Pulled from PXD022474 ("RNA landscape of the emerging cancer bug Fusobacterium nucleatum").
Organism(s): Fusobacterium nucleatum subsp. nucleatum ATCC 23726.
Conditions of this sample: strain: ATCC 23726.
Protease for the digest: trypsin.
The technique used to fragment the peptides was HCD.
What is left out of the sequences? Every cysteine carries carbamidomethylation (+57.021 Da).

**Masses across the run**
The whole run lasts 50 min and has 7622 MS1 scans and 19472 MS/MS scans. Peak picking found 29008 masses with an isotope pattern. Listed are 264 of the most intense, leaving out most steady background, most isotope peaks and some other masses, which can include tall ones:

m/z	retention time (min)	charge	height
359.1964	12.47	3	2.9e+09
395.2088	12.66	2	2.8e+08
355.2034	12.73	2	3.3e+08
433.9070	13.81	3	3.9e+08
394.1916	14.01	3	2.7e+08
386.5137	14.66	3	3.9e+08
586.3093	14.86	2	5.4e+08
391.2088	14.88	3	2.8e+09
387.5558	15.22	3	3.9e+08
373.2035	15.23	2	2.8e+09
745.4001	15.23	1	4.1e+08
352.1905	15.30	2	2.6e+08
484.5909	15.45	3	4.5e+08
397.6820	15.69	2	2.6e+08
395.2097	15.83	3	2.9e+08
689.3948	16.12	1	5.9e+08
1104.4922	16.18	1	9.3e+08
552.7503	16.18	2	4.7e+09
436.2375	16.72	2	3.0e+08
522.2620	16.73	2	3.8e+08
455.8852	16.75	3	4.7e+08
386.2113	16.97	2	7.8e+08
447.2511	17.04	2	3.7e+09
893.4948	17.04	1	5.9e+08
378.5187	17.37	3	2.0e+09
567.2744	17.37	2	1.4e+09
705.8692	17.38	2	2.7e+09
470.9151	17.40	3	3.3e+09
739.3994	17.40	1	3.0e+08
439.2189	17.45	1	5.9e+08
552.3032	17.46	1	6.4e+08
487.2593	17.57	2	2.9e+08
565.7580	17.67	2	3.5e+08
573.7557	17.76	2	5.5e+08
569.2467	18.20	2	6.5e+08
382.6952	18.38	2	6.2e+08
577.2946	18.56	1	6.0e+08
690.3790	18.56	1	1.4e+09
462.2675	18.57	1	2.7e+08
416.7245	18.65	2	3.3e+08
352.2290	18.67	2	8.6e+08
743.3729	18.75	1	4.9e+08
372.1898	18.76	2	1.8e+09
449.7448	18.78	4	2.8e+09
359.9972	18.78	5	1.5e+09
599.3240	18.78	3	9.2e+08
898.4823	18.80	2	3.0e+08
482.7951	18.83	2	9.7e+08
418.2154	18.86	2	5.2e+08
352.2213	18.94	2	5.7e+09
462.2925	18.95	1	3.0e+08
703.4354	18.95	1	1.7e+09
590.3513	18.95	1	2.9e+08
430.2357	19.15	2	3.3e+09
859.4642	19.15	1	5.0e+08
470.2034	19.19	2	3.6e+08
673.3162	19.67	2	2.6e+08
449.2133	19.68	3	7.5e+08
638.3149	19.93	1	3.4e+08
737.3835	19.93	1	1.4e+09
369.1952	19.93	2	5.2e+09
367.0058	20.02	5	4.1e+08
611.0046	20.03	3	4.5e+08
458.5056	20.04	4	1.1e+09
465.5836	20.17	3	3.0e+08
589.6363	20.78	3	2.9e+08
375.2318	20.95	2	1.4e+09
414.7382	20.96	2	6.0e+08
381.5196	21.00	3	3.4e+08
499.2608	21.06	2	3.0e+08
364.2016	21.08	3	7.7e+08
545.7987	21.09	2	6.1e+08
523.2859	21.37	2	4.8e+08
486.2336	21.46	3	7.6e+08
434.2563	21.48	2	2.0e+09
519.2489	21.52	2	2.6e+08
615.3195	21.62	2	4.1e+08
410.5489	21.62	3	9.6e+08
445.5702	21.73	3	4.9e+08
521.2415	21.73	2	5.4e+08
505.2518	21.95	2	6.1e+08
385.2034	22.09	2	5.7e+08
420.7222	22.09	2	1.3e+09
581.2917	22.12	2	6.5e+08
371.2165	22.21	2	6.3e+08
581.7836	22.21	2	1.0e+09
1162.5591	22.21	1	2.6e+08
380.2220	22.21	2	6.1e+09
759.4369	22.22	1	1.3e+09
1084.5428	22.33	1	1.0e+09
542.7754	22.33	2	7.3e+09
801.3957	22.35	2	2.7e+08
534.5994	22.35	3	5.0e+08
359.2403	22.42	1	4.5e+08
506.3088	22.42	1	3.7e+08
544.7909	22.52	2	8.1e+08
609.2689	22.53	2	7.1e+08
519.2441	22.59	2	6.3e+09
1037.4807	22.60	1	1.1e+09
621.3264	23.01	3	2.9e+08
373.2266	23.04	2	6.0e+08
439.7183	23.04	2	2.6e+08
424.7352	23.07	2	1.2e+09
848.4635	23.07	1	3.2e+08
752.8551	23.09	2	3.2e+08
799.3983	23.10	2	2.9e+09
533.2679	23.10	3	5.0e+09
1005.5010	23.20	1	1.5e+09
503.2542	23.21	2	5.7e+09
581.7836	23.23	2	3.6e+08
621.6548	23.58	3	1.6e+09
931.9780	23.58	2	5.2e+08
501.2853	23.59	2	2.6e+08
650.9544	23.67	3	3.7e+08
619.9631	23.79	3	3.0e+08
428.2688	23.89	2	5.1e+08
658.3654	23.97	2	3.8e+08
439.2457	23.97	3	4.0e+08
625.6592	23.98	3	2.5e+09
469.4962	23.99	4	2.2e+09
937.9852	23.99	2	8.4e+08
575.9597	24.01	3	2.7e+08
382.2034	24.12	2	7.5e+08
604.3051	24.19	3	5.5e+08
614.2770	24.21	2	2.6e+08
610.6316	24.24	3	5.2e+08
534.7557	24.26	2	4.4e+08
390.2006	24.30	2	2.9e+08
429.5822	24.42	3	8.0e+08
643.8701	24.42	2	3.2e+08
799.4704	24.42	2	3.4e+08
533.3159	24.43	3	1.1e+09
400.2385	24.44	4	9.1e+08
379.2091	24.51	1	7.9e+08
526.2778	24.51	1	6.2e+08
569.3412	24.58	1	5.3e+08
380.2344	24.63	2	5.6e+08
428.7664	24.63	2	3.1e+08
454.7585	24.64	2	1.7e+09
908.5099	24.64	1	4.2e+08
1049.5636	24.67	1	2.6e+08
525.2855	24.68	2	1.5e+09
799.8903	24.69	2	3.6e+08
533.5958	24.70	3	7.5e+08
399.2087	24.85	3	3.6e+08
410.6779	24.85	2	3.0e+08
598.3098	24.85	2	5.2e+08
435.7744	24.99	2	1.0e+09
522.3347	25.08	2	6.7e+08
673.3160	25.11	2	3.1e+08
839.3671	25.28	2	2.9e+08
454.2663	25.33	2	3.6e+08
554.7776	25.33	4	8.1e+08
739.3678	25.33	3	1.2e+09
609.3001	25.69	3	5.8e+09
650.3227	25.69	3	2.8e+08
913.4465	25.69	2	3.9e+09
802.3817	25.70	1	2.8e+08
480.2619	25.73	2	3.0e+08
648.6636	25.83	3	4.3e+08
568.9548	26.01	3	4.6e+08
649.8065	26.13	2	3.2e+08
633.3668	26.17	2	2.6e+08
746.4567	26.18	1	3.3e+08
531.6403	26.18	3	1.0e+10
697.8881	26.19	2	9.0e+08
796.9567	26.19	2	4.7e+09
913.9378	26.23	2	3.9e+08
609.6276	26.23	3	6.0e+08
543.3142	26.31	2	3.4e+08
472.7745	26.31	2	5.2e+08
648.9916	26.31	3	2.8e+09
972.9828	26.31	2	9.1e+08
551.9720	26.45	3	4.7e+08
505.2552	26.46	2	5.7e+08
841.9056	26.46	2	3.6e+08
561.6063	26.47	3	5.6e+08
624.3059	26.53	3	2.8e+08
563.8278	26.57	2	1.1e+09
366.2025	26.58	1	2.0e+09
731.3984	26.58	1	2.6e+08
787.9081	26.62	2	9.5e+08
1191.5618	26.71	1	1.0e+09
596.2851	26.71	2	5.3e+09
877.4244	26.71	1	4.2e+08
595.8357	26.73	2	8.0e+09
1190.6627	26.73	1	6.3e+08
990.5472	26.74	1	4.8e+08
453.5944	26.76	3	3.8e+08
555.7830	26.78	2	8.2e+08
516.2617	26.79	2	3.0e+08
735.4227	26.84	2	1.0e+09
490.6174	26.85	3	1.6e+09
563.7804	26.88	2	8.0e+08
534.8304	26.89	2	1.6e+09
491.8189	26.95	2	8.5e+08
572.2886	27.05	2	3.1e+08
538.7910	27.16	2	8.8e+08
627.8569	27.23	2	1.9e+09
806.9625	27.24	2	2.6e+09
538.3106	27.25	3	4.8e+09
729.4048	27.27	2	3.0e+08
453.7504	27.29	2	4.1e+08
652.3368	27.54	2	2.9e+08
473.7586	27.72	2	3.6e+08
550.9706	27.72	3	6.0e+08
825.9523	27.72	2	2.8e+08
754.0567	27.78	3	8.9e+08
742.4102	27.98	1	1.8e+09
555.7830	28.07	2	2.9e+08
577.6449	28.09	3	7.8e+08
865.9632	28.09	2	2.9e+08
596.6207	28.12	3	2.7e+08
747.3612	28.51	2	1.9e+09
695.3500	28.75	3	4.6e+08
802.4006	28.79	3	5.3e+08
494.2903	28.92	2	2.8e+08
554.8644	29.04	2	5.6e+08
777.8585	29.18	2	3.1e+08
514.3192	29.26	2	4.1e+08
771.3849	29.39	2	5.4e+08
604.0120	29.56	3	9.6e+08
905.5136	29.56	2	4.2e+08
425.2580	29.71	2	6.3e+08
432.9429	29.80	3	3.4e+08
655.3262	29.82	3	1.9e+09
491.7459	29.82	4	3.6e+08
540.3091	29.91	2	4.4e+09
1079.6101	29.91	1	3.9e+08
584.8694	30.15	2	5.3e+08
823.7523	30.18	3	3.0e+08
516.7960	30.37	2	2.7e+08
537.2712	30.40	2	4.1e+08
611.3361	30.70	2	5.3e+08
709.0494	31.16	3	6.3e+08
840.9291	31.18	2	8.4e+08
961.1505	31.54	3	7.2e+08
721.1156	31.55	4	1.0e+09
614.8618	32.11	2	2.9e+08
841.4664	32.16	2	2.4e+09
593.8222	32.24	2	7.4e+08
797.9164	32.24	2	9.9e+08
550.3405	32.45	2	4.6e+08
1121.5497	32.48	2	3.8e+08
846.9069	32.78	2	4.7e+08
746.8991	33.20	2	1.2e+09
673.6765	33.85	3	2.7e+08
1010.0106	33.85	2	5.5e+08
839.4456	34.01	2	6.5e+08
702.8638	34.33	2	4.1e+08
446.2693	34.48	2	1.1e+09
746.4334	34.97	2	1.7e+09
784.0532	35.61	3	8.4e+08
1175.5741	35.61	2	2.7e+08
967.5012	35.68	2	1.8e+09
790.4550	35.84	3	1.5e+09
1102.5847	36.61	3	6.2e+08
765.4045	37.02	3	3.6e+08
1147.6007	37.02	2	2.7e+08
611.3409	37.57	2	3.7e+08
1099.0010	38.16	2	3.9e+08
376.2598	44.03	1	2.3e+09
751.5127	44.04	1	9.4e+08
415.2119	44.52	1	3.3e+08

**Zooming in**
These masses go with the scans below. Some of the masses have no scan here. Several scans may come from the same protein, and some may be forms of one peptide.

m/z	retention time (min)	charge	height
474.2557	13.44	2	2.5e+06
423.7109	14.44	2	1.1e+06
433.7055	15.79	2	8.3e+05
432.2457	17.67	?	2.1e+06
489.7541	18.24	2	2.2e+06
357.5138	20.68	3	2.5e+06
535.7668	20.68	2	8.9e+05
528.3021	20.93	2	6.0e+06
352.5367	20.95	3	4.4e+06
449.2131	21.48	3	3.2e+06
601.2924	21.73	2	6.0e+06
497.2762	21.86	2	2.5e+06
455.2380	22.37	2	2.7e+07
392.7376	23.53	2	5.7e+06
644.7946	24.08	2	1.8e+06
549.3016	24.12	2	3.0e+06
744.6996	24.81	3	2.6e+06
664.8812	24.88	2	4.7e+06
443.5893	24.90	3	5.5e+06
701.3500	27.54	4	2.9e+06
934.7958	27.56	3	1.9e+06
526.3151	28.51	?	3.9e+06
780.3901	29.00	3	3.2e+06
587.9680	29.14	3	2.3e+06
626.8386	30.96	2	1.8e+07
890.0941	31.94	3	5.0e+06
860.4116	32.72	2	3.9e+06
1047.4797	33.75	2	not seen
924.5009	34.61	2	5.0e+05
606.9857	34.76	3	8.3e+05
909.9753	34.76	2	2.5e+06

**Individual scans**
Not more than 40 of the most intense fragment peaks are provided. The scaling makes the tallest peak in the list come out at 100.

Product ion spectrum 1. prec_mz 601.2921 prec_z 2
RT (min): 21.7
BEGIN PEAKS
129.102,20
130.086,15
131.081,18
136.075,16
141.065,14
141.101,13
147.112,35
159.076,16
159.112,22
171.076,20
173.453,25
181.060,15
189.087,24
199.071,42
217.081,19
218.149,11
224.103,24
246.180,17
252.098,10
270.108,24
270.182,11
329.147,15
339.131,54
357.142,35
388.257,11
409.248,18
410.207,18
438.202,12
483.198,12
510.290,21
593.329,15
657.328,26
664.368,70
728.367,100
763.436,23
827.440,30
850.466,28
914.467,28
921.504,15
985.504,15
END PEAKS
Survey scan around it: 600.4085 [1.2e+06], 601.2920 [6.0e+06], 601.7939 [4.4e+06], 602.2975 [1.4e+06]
Ions assigned:
ion	m/z
y1-H2O	129.102
y1-NH3	130.086
int SA-CO	131.081
immonium Y	136.075
int SA-H2O	141.065
y1	147.112
int SA	159.076
a2	189.087
b2-H2O	199.071
b2	217.081
y2	246.180
b3-H2O	270.108
b4-H2O	357.142
y3	409.248
y4	510.290
y5-CH4SO	593.329
y5	657.328
y6-CH4SO	664.368
y6	728.367
y7-CH4SO	763.436
y7	827.440
y8-CH4SO	850.466
y8	914.467
y9-CH4SO	921.504
y9	985.504
Leading candidate: ESASVAM[Oxidation]TYVK (high, 99%)
From: Lon protease (lon, Q8RHK0)

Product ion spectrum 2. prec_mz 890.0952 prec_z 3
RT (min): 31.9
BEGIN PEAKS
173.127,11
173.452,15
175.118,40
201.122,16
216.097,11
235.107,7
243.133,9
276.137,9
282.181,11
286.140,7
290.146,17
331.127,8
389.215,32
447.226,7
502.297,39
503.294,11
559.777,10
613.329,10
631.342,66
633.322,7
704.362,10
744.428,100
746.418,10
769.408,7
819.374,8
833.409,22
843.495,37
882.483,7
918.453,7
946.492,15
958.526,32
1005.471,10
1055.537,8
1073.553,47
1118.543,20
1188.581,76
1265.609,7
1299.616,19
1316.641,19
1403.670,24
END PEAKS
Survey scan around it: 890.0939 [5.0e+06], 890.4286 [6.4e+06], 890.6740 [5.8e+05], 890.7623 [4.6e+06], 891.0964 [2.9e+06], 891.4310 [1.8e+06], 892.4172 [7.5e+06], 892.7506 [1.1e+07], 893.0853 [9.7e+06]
Ions assigned:
ion	m/z
a2	173.127
y1	175.118
b2	201.122
int SQ	216.097
int FS	235.107
int EL	243.133
int M[Oxidation]K	276.137
b3-H2O	282.181
int LGD	286.140
y2	290.146
int SQD	331.127
y3	389.215
b4	447.226
y4	502.297
b10++	559.777
y5-H2O	613.329
y5	631.342
b6	704.362
y6	744.428
b7-CH4SO	769.408
b7	833.409
y7	843.495
y16++	918.453
b8	946.492
y8	958.526
y9-H2O	1055.537
y9	1073.553
b10	1118.543
y10	1188.581
b11	1265.609
y11-NH3	1299.616
y11	1316.641
y12	1403.670
Leading candidate: ISVM[Oxidation]KEELGDFSQDDDVIEIVDR (high, 99%)
From: Lon protease (lon, Q8RHK0)

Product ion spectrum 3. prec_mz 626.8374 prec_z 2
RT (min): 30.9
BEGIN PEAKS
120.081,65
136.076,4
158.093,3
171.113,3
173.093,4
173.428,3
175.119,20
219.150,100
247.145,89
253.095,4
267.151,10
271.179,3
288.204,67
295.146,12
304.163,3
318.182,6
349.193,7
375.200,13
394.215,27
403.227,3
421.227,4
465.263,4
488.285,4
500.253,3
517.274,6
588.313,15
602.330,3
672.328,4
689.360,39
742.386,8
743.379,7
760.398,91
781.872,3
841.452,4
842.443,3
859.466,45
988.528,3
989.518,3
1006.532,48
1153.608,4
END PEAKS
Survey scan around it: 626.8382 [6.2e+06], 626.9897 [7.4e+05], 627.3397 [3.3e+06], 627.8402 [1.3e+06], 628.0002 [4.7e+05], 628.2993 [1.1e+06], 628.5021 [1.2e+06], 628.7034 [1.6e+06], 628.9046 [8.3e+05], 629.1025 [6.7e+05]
Ions assigned:
ion	m/z
immonium F	120.081
y1-NH3	158.093
int VA	171.113
int AT	173.093
y1	175.119
a2	219.150
b2	247.145
int FF-CO	267.151
y2-NH3	271.179
y2	288.204
int FF	295.146
int FVA	318.182
b3	394.215
y3	403.227
y8-H2O++	421.227
y4-NH3	500.253
y4	517.274
y5	588.313
y6-NH3	672.328
y6	689.360
y7-H2O	742.386
y7	760.398
y8-H2O	841.452
y8-NH3	842.443
y8	859.466
y9-H2O	988.528
y9-NH3	989.518
y9	1006.532
y10	1153.608
Leading candidate: VFFVATANDLR (high, 99%)
From: Lon protease (lon, Q8RHK0)

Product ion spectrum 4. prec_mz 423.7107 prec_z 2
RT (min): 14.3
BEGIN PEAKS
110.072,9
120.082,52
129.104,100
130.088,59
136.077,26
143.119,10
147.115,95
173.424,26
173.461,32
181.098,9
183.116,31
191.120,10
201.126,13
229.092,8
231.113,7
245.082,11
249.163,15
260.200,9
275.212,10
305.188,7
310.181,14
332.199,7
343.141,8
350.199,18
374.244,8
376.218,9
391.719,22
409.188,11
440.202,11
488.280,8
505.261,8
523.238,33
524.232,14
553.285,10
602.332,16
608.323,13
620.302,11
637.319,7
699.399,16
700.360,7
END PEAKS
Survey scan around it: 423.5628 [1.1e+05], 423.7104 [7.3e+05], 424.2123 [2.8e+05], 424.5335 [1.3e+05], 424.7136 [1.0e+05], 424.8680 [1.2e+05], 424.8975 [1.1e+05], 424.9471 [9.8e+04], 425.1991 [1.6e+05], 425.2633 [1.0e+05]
Ions assigned:
ion	m/z
y1-H2O	129.104
y1-NH3	130.088
y1	147.115
b2-CH4SO	181.098
y2	260.200
int NNN	343.141
y6++	350.199
y3	374.244
precursor-CH4SO++	391.719
b4-CH4SO	409.188
y5	602.332
Leading candidate: M[Oxidation]PNNNIK (high, 99%)
From: Lon protease (lon, Q8RHK0)

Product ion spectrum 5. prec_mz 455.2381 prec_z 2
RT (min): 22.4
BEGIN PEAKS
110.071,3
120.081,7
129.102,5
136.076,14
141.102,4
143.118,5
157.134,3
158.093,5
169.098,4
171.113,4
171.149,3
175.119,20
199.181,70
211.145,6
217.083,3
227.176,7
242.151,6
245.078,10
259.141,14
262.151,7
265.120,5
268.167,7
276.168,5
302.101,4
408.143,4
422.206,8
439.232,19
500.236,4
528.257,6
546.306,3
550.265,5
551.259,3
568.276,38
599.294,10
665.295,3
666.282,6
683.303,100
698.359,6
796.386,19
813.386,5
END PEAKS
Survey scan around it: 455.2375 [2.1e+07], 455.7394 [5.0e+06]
Ions assigned:
ion	m/z
immonium Y	136.076
y1-NH3	158.093
y1	175.119
a2	199.181
int DE-CO	217.083
b2	227.176
int DE	245.078
y2-NH3	259.141
int YT	265.120
y2	276.168
int DEY	408.143
y3-NH3	422.206
y3	439.232
y4-H2O	550.265
y4	568.276
y5-H2O	665.295
y5-NH3	666.282
y5	683.303
y6	796.386
Leading candidate: LIDEYTR (high, 99%)
From: Lon protease (lon, Q8RHK0)

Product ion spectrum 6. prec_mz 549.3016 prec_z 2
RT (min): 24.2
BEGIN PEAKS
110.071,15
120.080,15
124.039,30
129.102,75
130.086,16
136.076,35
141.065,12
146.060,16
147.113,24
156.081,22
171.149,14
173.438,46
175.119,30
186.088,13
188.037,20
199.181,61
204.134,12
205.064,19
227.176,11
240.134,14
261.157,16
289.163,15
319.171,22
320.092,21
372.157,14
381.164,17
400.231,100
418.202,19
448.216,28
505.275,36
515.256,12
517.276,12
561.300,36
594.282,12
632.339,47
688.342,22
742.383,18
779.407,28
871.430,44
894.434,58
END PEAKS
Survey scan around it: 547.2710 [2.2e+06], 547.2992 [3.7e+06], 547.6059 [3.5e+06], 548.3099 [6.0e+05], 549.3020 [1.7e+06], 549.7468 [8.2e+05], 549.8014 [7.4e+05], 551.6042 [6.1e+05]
Ions assigned:
ion	m/z
y1	175.119
a2	199.181
b2	227.176
y3	400.231
y4	515.256
y6	742.383
y7	871.430
Leading candidate: LIENIDPQR (high, 98%)
From: Peptidase S8/S53 domain-containing protein (HMPREF0397_0469, D5RB84)
Likely also present: GM[Oxidation]DFAIESGR [z=2] - b2 205.064, y3 319.171, b3 320.092, y4 448.216, y5 561.300, y6 632.339, y7 779.407, y8 894.434

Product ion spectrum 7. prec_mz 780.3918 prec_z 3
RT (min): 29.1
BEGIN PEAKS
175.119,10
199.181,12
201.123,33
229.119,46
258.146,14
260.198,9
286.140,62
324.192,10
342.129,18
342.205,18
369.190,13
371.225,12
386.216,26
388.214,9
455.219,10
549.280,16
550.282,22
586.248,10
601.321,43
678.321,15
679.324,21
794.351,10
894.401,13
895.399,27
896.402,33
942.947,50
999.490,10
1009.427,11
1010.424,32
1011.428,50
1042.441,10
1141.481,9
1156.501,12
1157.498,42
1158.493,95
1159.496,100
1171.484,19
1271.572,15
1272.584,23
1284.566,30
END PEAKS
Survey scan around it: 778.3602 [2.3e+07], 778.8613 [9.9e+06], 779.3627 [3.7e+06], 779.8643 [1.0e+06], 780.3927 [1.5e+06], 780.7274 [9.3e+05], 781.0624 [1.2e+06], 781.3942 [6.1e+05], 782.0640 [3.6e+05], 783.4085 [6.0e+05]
Ions assigned:
ion	m/z
a2	201.123
b2	229.119
y2	260.198
b3-H2O	324.192
int PED	342.129
b3	342.205
y5	601.321
y16++	942.947
y17++	999.490
Leading candidate: EVILPEDNRVDTDEIPDELK (fairly high, 90%)
From: Lon protease (lon, Q8RHK0)

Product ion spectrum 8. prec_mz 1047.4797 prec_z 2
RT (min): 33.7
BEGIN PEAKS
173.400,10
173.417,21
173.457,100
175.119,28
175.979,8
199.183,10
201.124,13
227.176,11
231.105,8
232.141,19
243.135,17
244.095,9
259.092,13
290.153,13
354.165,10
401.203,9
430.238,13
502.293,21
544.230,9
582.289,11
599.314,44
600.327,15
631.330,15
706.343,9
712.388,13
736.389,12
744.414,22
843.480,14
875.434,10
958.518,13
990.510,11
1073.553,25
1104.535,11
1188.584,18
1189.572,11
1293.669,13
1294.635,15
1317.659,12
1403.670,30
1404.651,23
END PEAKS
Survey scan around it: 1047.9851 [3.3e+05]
Relative to scan 2, the neutral mass is about 574.32 Da lighter. Recurring here: scan 2's y4, y5, y6, y7, y8, y9, y10 and y12. Shifted by that mass: scan 2's b7 to 259.092 (b2 here), b10 to 544.230 (b5 here).
Ions assigned:
ion	m/z
y1	175.119
b2	259.092
b3-H2O	354.165
y4	502.293
b5	544.230
y5	631.330
y6	744.414
y7	843.480
y8	958.518
y9	1073.553
y10	1188.584
y12	1403.670
Leading candidate: EELGDFSQDDDVIEIVDR (high, 99%)
From: Lon protease (lon, Q8RHK0)

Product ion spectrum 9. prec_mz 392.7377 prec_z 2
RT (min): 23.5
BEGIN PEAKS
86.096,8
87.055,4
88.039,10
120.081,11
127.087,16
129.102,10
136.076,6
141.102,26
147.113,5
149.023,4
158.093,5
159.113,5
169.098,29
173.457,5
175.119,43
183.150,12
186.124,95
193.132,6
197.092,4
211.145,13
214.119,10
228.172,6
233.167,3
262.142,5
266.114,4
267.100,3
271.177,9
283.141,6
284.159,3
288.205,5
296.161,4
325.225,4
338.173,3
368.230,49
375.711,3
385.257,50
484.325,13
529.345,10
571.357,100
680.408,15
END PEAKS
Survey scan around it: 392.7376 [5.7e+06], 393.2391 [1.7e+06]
Ions assigned:
ion	m/z
immonium L/I	86.096
a1	87.055
y1-NH3	158.093
y1	175.119
int PL-CO	183.150
a2	186.124
b2-NH3	197.092
int PL	211.145
b2	214.119
y2-NH3	271.177
b3-H2O	283.141
int SVP	284.159
y2	288.205
y3-NH3	368.230
y3	385.257
y4	484.325
y5	571.357
Leading candidate: NVSVPLR (high, 99%)
From: a variant or close relative of Lon protease (lon, Q8RHK0)

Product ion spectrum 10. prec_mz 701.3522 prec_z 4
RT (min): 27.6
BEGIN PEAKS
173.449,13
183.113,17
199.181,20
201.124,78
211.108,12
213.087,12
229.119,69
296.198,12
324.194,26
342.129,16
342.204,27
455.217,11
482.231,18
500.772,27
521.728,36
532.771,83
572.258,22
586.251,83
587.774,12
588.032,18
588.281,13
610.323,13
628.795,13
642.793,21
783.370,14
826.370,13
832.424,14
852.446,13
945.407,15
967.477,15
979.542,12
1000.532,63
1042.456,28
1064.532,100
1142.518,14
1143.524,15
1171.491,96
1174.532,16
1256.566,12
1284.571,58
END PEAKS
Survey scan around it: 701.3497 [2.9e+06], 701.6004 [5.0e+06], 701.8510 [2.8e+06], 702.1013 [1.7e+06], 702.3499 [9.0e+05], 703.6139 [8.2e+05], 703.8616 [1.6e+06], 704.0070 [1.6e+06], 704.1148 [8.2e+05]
Compared with scan 7, this peptide measures about 463.23 Da heavier. Shared peaks include scan 7's b2 and b3. Shifted by that mass: scan 7's y5 to 1064.532 (y9 here).
Ions assigned:
ion	m/z
a2	201.124
b2-H2O	211.108
int PD	213.087
b2	229.119
b3-H2O	324.194
int PED	342.129
b3	342.204
int LPED	455.217
y4	482.231
y9-CH4SO++	500.772
y9++	532.771
y5	610.323
y20+++	783.370
y7	852.446
y8	967.477
y9-CH4SO	1000.532
y9	1064.532
y20++	1174.532
Leading candidate: EVILPEDNRVDTDEIPDELKSTM[Oxidation]K (fairly high, 90%)
From: Lon protease (lon, Q8RHK0)

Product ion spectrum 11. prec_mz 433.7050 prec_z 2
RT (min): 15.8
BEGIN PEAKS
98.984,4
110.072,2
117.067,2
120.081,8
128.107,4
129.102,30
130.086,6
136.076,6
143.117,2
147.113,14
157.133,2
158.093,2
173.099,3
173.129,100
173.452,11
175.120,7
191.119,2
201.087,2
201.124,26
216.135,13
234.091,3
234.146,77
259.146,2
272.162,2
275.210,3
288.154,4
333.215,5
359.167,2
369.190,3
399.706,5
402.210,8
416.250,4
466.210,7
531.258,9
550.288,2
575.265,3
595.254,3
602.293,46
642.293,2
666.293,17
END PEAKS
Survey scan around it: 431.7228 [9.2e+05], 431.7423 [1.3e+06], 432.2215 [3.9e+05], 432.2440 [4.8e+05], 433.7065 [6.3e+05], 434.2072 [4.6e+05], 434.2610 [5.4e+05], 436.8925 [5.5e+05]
Ions assigned:
ion	m/z
y1-NH3	158.093
a2	173.129
y1	175.120
b2	201.124
b3	272.162
y4-CH4SO	402.210
y4	466.210
y5-CH4SO	531.258
y5	595.254
y6-CH4SO	602.293
y6	666.293
Leading candidate: SIAESM[Oxidation]GR (fairly high, 95%)
From: Lon protease (lon, Q8RHK0)

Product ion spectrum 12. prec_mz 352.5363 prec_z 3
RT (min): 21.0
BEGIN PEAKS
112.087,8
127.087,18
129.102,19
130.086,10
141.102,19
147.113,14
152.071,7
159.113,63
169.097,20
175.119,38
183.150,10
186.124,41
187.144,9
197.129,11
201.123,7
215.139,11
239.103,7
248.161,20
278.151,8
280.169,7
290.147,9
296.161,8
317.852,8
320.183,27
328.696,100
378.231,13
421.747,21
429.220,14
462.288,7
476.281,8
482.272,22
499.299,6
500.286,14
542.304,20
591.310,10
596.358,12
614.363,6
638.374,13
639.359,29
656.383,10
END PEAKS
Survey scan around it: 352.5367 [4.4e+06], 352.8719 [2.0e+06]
Ions assigned:
ion	m/z
immonium R-NH3	112.087
y1	175.119
a2	186.124
int VP	197.129
y4++	280.169
y2	290.147
y5-NH3++	320.183
y5++	328.696
y6++	378.231
y7++	421.747
y3-NH3	429.220
int PLRD	482.272
y4-NH3	542.304
y5-H2O	638.374
y5-NH3	639.359
y5	656.383
Leading candidate: NVSVPLRDR (high, 99%)
From: a variant or close relative of Lon protease (lon, Q8RHK0)

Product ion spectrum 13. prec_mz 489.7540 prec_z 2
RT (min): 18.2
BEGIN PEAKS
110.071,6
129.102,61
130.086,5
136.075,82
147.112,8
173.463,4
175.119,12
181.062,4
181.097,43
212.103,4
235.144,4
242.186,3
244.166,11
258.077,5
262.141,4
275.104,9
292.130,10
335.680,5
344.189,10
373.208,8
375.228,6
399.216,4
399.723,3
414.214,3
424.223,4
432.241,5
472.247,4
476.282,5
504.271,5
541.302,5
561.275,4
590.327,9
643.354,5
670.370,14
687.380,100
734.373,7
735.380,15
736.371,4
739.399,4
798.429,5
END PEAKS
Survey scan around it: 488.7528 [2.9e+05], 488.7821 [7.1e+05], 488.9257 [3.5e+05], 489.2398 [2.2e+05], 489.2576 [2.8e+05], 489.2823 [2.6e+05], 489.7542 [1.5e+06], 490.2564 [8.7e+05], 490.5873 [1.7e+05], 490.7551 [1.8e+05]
Ions assigned:
ion	m/z
immonium Y	136.075
y1	175.119
int PN	212.103
b2-NH3	275.104
b2	292.130
y6-NH3++	335.680
y6++	344.189
y3	375.228
y7-H2O++	399.216
y4	476.282
y5	590.327
y6	687.380
Leading candidate: YQPNTTVR (high, 99%)
From: Peptidase S8/S53 domain-containing protein (HMPREF0397_0469, D5RB84)

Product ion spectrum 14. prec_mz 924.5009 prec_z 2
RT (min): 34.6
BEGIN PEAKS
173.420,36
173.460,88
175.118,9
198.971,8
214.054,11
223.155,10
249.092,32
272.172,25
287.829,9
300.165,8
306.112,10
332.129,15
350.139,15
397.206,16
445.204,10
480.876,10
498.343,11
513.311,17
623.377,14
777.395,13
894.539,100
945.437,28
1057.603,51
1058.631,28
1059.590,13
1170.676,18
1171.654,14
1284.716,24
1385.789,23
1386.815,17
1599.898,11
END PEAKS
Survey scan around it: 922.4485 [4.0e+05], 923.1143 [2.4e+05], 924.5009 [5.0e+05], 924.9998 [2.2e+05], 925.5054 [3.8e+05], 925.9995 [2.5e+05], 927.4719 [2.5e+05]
Ions assigned:
ion	m/z
y1	175.118
b2	249.092
y2	272.172
b3-H2O	332.129
b3	350.139
int PGIE	397.206
b4-H2O	445.204
y4	498.343
int PGIEIL	623.377
y8	894.539
y9	1057.603
y10	1170.676
y11	1284.716
y12	1385.789
y14	1599.898
Leading candidate: TM[Oxidation]TLTNLYPGIEILPR (high, 99%)
From: Peptidase S8/S53 domain-containing protein (HMPREF0397_0469, D5RB84)

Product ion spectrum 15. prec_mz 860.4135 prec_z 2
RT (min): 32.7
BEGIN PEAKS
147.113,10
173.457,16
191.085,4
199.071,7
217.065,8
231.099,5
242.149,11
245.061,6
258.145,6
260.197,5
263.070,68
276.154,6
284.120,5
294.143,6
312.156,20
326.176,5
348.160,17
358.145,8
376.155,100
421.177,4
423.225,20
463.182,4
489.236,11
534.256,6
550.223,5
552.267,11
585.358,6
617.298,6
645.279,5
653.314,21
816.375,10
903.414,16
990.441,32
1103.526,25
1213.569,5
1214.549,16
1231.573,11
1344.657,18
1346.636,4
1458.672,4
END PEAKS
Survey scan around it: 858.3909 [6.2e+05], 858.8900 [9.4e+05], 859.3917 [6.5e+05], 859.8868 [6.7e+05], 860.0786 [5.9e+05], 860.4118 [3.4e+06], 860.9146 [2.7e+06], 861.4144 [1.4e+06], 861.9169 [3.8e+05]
Ions assigned:
ion	m/z
y1	147.113
b2-CH4SO	199.071
int TE	231.099
int LQ	242.149
b2-H2O	245.061
y2-H2O	258.145
b2	263.070
y2	276.154
b3-CH4SO	312.156
a3	348.160
b3-H2O	358.145
b3	376.155
y3	423.225
b4	489.236
y4-H2O	534.256
y4	552.267
b5	617.298
y5	653.314
y6	816.375
y7	903.414
y8	990.441
y9	1103.526
y10-H2O	1213.569
y10-NH3	1214.549
y10	1231.573
y11	1344.657
Leading candidate: M[Oxidation]DILQLSSYTEFEK (high, 99%)
From: Lon protease (lon, Q8RHK0)

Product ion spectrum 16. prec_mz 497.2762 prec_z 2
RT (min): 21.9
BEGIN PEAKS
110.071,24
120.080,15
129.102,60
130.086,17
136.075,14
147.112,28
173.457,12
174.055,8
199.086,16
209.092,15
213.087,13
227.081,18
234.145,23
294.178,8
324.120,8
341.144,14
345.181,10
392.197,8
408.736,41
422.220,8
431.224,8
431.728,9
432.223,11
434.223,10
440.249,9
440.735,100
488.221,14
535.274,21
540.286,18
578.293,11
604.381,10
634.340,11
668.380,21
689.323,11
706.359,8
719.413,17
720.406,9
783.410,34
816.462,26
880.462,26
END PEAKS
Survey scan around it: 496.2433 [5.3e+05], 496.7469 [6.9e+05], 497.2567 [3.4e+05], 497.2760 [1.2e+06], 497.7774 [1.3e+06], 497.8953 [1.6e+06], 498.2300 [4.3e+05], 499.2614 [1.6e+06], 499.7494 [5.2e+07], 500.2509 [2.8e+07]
Ions assigned:
ion	m/z
immonium F	120.080
y1-H2O	129.102
y1-NH3	130.086
y1	147.112
y2	294.178
y7-CH4SO++	408.736
y7-H2O++	431.728
y7-NH3++	432.223
int PDKV	440.249
y7++	440.735
y4	540.286
y5-CH4SO	604.381
y5	668.380
y6-CH4SO	719.413
y6	783.410
y7-CH4SO	816.462
y7	880.462
Leading candidate: IPDKVM[Oxidation]FK (high, 98%)
From: Lon protease (lon, Q8RHK0)

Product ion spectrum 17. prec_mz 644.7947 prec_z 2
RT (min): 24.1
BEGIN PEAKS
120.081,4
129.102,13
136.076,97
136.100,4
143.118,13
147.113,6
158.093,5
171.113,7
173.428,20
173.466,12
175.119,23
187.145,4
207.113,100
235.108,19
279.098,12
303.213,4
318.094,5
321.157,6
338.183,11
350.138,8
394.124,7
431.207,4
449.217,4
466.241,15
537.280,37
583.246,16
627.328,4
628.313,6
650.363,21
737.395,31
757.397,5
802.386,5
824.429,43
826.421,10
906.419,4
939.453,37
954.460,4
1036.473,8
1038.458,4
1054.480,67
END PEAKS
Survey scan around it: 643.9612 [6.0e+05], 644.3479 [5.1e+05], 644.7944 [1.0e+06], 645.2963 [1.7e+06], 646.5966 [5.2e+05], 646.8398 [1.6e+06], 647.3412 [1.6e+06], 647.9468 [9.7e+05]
Ions assigned:
ion	m/z
immonium Y	136.076
y1-NH3	158.093
y1	175.119
a2	207.113
b2	235.108
int YD	279.098
int DDS	318.094
y2-NH3	321.157
y2	338.183
b3	350.138
int YDD	394.124
y3-NH3	449.217
y3	466.241
y4	537.280
y5	650.363
y6	737.395
y7	824.429
y8	939.453
y9-H2O	1036.473
y9	1054.480
Leading candidate: AYDDSSLAQYR (high, 99%)
From: Peptidase S8/S53 domain-containing protein (HMPREF0397_0469, D5RB84)

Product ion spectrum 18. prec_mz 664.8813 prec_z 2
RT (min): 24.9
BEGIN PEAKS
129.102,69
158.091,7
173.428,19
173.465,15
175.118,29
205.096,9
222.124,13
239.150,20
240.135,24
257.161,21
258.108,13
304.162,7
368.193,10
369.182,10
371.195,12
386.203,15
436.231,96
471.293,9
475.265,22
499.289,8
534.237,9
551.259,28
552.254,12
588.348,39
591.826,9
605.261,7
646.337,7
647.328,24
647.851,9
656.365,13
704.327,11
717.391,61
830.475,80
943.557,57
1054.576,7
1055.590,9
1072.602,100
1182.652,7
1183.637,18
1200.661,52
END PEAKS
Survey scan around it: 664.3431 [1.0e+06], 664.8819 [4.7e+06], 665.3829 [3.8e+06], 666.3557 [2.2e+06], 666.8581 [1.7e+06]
Ions assigned:
ion	m/z
y1-NH3	158.091
y1	175.118
b2-H2O	239.150
b2-NH3	240.135
b2	257.161
int QE	258.108
b3-H2O	368.193
b3-NH3	369.182
int QEI	371.195
b3	386.203
a4	471.293
y4	475.265
b4	499.289
y5	588.348
y10-H2O++	591.826
precursor-NH3++	656.365
y6	717.391
y7	830.475
y8	943.557
y9	1072.602
y10-H2O	1182.652
y10-NH3	1183.637
y10	1200.661
Leading candidate: KQEILEISNVR (high, 99%)
From: Lon protease (lon, Q8RHK0)

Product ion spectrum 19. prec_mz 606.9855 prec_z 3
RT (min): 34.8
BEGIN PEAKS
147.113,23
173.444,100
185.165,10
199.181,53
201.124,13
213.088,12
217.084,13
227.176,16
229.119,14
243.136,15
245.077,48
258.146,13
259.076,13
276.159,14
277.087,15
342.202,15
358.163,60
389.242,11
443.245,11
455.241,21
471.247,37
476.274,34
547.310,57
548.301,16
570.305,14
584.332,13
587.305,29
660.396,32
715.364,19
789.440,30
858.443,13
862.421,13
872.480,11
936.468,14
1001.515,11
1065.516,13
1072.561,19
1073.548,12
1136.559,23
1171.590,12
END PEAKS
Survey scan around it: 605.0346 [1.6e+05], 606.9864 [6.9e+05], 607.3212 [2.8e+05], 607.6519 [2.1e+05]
Ions assigned:
ion	m/z
y1	147.113
a2	199.181
int SL	201.124
int DE-CO	217.084
b2	227.176
int LD	229.119
int EI	243.136
int DE	245.077
y2-H2O	258.146
int EM[Oxidation]-H2O	259.076
y2	276.159
int EM[Oxidation]	277.087
b3	342.202
int LDE	358.163
y3	389.242
b4	471.247
y4	476.274
y5	547.310
b5	584.332
y6	660.396
y7	789.440
y8-CH4SO	872.480
y8	936.468
y9-CH4SO	1001.515
y9	1065.516
y10-CH4SO	1072.561
y10	1136.559
Leading candidate: ILDEIVAEM[Oxidation]EIASLEK (high, 99%)
From: Lon protease (lon, Q8RHK0)

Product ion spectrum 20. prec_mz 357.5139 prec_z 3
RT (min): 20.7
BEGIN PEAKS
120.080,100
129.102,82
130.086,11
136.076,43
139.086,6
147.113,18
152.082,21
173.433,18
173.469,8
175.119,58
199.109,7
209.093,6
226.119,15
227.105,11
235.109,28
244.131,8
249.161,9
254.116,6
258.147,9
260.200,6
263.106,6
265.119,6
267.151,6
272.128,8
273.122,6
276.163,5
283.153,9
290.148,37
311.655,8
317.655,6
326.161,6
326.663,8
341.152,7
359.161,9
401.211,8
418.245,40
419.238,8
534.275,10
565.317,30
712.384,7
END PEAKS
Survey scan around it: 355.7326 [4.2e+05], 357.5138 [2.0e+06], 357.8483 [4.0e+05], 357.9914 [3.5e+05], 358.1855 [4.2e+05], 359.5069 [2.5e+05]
Ions assigned:
ion	m/z
immonium F	120.080
y1	175.119
b2-H2O	226.119
b2-NH3	227.105
int DF-CO	235.109
b2	244.131
int DF	263.106
y2-NH3	273.122
y2	290.148
b3-H2O	341.152
b3	359.161
y3-NH3	401.211
y3	418.245
y4	565.317
y5	712.384
Leading candidate: DKDFFKDR (high, 98%)
From: Lon protease (lon, Q8RHK0)

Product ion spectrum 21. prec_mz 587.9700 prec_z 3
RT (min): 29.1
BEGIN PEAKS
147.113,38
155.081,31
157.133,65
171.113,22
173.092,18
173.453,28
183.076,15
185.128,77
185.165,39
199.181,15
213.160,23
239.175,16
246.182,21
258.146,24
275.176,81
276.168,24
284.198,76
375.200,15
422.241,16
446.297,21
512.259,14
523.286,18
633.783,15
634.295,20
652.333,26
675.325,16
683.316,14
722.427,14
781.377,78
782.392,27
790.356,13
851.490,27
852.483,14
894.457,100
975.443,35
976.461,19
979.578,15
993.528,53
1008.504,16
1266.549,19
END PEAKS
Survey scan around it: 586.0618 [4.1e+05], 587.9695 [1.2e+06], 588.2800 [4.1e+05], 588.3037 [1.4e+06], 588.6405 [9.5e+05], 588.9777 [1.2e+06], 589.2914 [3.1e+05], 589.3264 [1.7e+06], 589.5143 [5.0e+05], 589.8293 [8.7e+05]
Ions assigned:
ion	m/z
y1	147.113
b2	171.113
b3	284.198
y3	375.200
y4	512.259
y11++	633.783
y5	675.325
y12++	683.316
y6	790.356
y8	975.443
y11	1266.549
Leading candidate: IGLIVGSFGQDYHNNK (high, 99%)
From: Peptidase S8/S53 domain-containing protein (HMPREF0397_0469, D5RB84)

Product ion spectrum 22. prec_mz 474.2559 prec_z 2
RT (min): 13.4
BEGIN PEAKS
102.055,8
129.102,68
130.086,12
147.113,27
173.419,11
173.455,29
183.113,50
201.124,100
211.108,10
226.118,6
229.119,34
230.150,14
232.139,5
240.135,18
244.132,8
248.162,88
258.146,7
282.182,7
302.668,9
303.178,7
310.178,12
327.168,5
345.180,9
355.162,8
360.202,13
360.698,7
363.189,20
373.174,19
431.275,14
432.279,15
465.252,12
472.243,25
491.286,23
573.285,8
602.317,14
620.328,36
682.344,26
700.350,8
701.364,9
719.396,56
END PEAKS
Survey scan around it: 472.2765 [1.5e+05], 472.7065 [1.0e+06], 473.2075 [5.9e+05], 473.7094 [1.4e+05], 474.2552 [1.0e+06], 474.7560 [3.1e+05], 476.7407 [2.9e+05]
Ions assigned:
ion	m/z
a1	102.055
y1-H2O	129.102
y1-NH3	130.086
y1	147.113
a2	201.124
b2-H2O	211.108
b2	229.119
y2-H2O	230.150
int EK-H2O	240.135
int KD	244.132
y2	248.162
int EK	258.146
b3-H2O	310.178
y3-H2O	345.180
int EKD-H2O	355.162
y6++	360.202
y3	363.189
int EKD	373.174
precursor-H2O++	465.252
int VEKD	472.243
y4	491.286
y5-H2O	602.317
y5	620.328
b6-H2O	682.344
b6	700.350
y6	719.396
Leading candidate: EVVEKDTK (high, 99%)
From: Lon protease (lon, Q8RHK0)

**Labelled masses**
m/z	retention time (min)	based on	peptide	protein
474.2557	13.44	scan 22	EVVEKDTK	lon
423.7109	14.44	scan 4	M[Oxidation]PNNNIK	lon
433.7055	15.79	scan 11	SIAESM[Oxidation]GR	lon
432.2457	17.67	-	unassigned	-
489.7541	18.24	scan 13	YQPNTTVR	Peptidase S8/S53 domain-containing protein (D5RB84)
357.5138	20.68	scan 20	DKDFFKDR	lon
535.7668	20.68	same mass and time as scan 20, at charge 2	DKDFFKDR	lon
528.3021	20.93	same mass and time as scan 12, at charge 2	NVSVPLRDR	a variant or close relative of lon
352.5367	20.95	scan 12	NVSVPLRDR	a variant or close relative of lon
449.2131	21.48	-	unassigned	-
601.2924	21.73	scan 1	ESASVAM[Oxidation]TYVK	lon
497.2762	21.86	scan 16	IPDKVM[Oxidation]FK	lon
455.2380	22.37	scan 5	LIDEYTR	lon
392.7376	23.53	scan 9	NVSVPLR	a variant or close relative of lon
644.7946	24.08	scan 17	AYDDSSLAQYR	Peptidase S8/S53 domain-containing protein (D5RB84)
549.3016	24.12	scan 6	LIENIDPQR	Peptidase S8/S53 domain-containing protein (D5RB84)
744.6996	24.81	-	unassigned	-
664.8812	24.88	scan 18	KQEILEISNVR	lon
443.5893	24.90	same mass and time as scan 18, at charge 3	KQEILEISNVR	lon
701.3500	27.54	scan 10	EVILPEDNRVDTDEIPDELKSTM[Oxidation]K	lon
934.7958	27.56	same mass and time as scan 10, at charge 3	EVILPEDNRVDTDEIPDELKSTM[Oxidation]K	lon
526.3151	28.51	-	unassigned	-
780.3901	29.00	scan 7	EVILPEDNRVDTDEIPDELK	lon
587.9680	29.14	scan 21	IGLIVGSFGQDYHNNK	Peptidase S8/S53 domain-containing protein (D5RB84)
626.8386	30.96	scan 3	VFFVATANDLR	lon
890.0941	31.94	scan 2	ISVM[Oxidation]KEELGDFSQDDDVIEIVDR	lon
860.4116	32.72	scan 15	M[Oxidation]DILQLSSYTEFEK	lon
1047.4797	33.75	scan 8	EELGDFSQDDDVIEIVDR	lon
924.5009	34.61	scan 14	TM[Oxidation]TLTNLYPGIEILPR	Peptidase S8/S53 domain-containing protein (D5RB84)
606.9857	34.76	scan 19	ILDEIVAEM[Oxidation]EIASLEK	lon
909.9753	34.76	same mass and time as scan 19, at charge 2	ILDEIVAEM[Oxidation]EIASLEK	lon

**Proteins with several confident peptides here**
- Scans 1, 2, 3, 4, 5, 7, 8, 9, 10, 11, 12, 15, 16, 18, 19, 20 and 22: 17 peptides of Lon protease (lon, Q8RHK0) or of its close relatives.
- Scans 6, 13, 14, 17 and 21: 5 peptides of Peptidase S8/S53 domain-containing protein (HMPREF0397_0469, D5RB84). These scans cover residues 178-193, 233-248, 288-298, 597-605 and 656-663 of its 700 residues.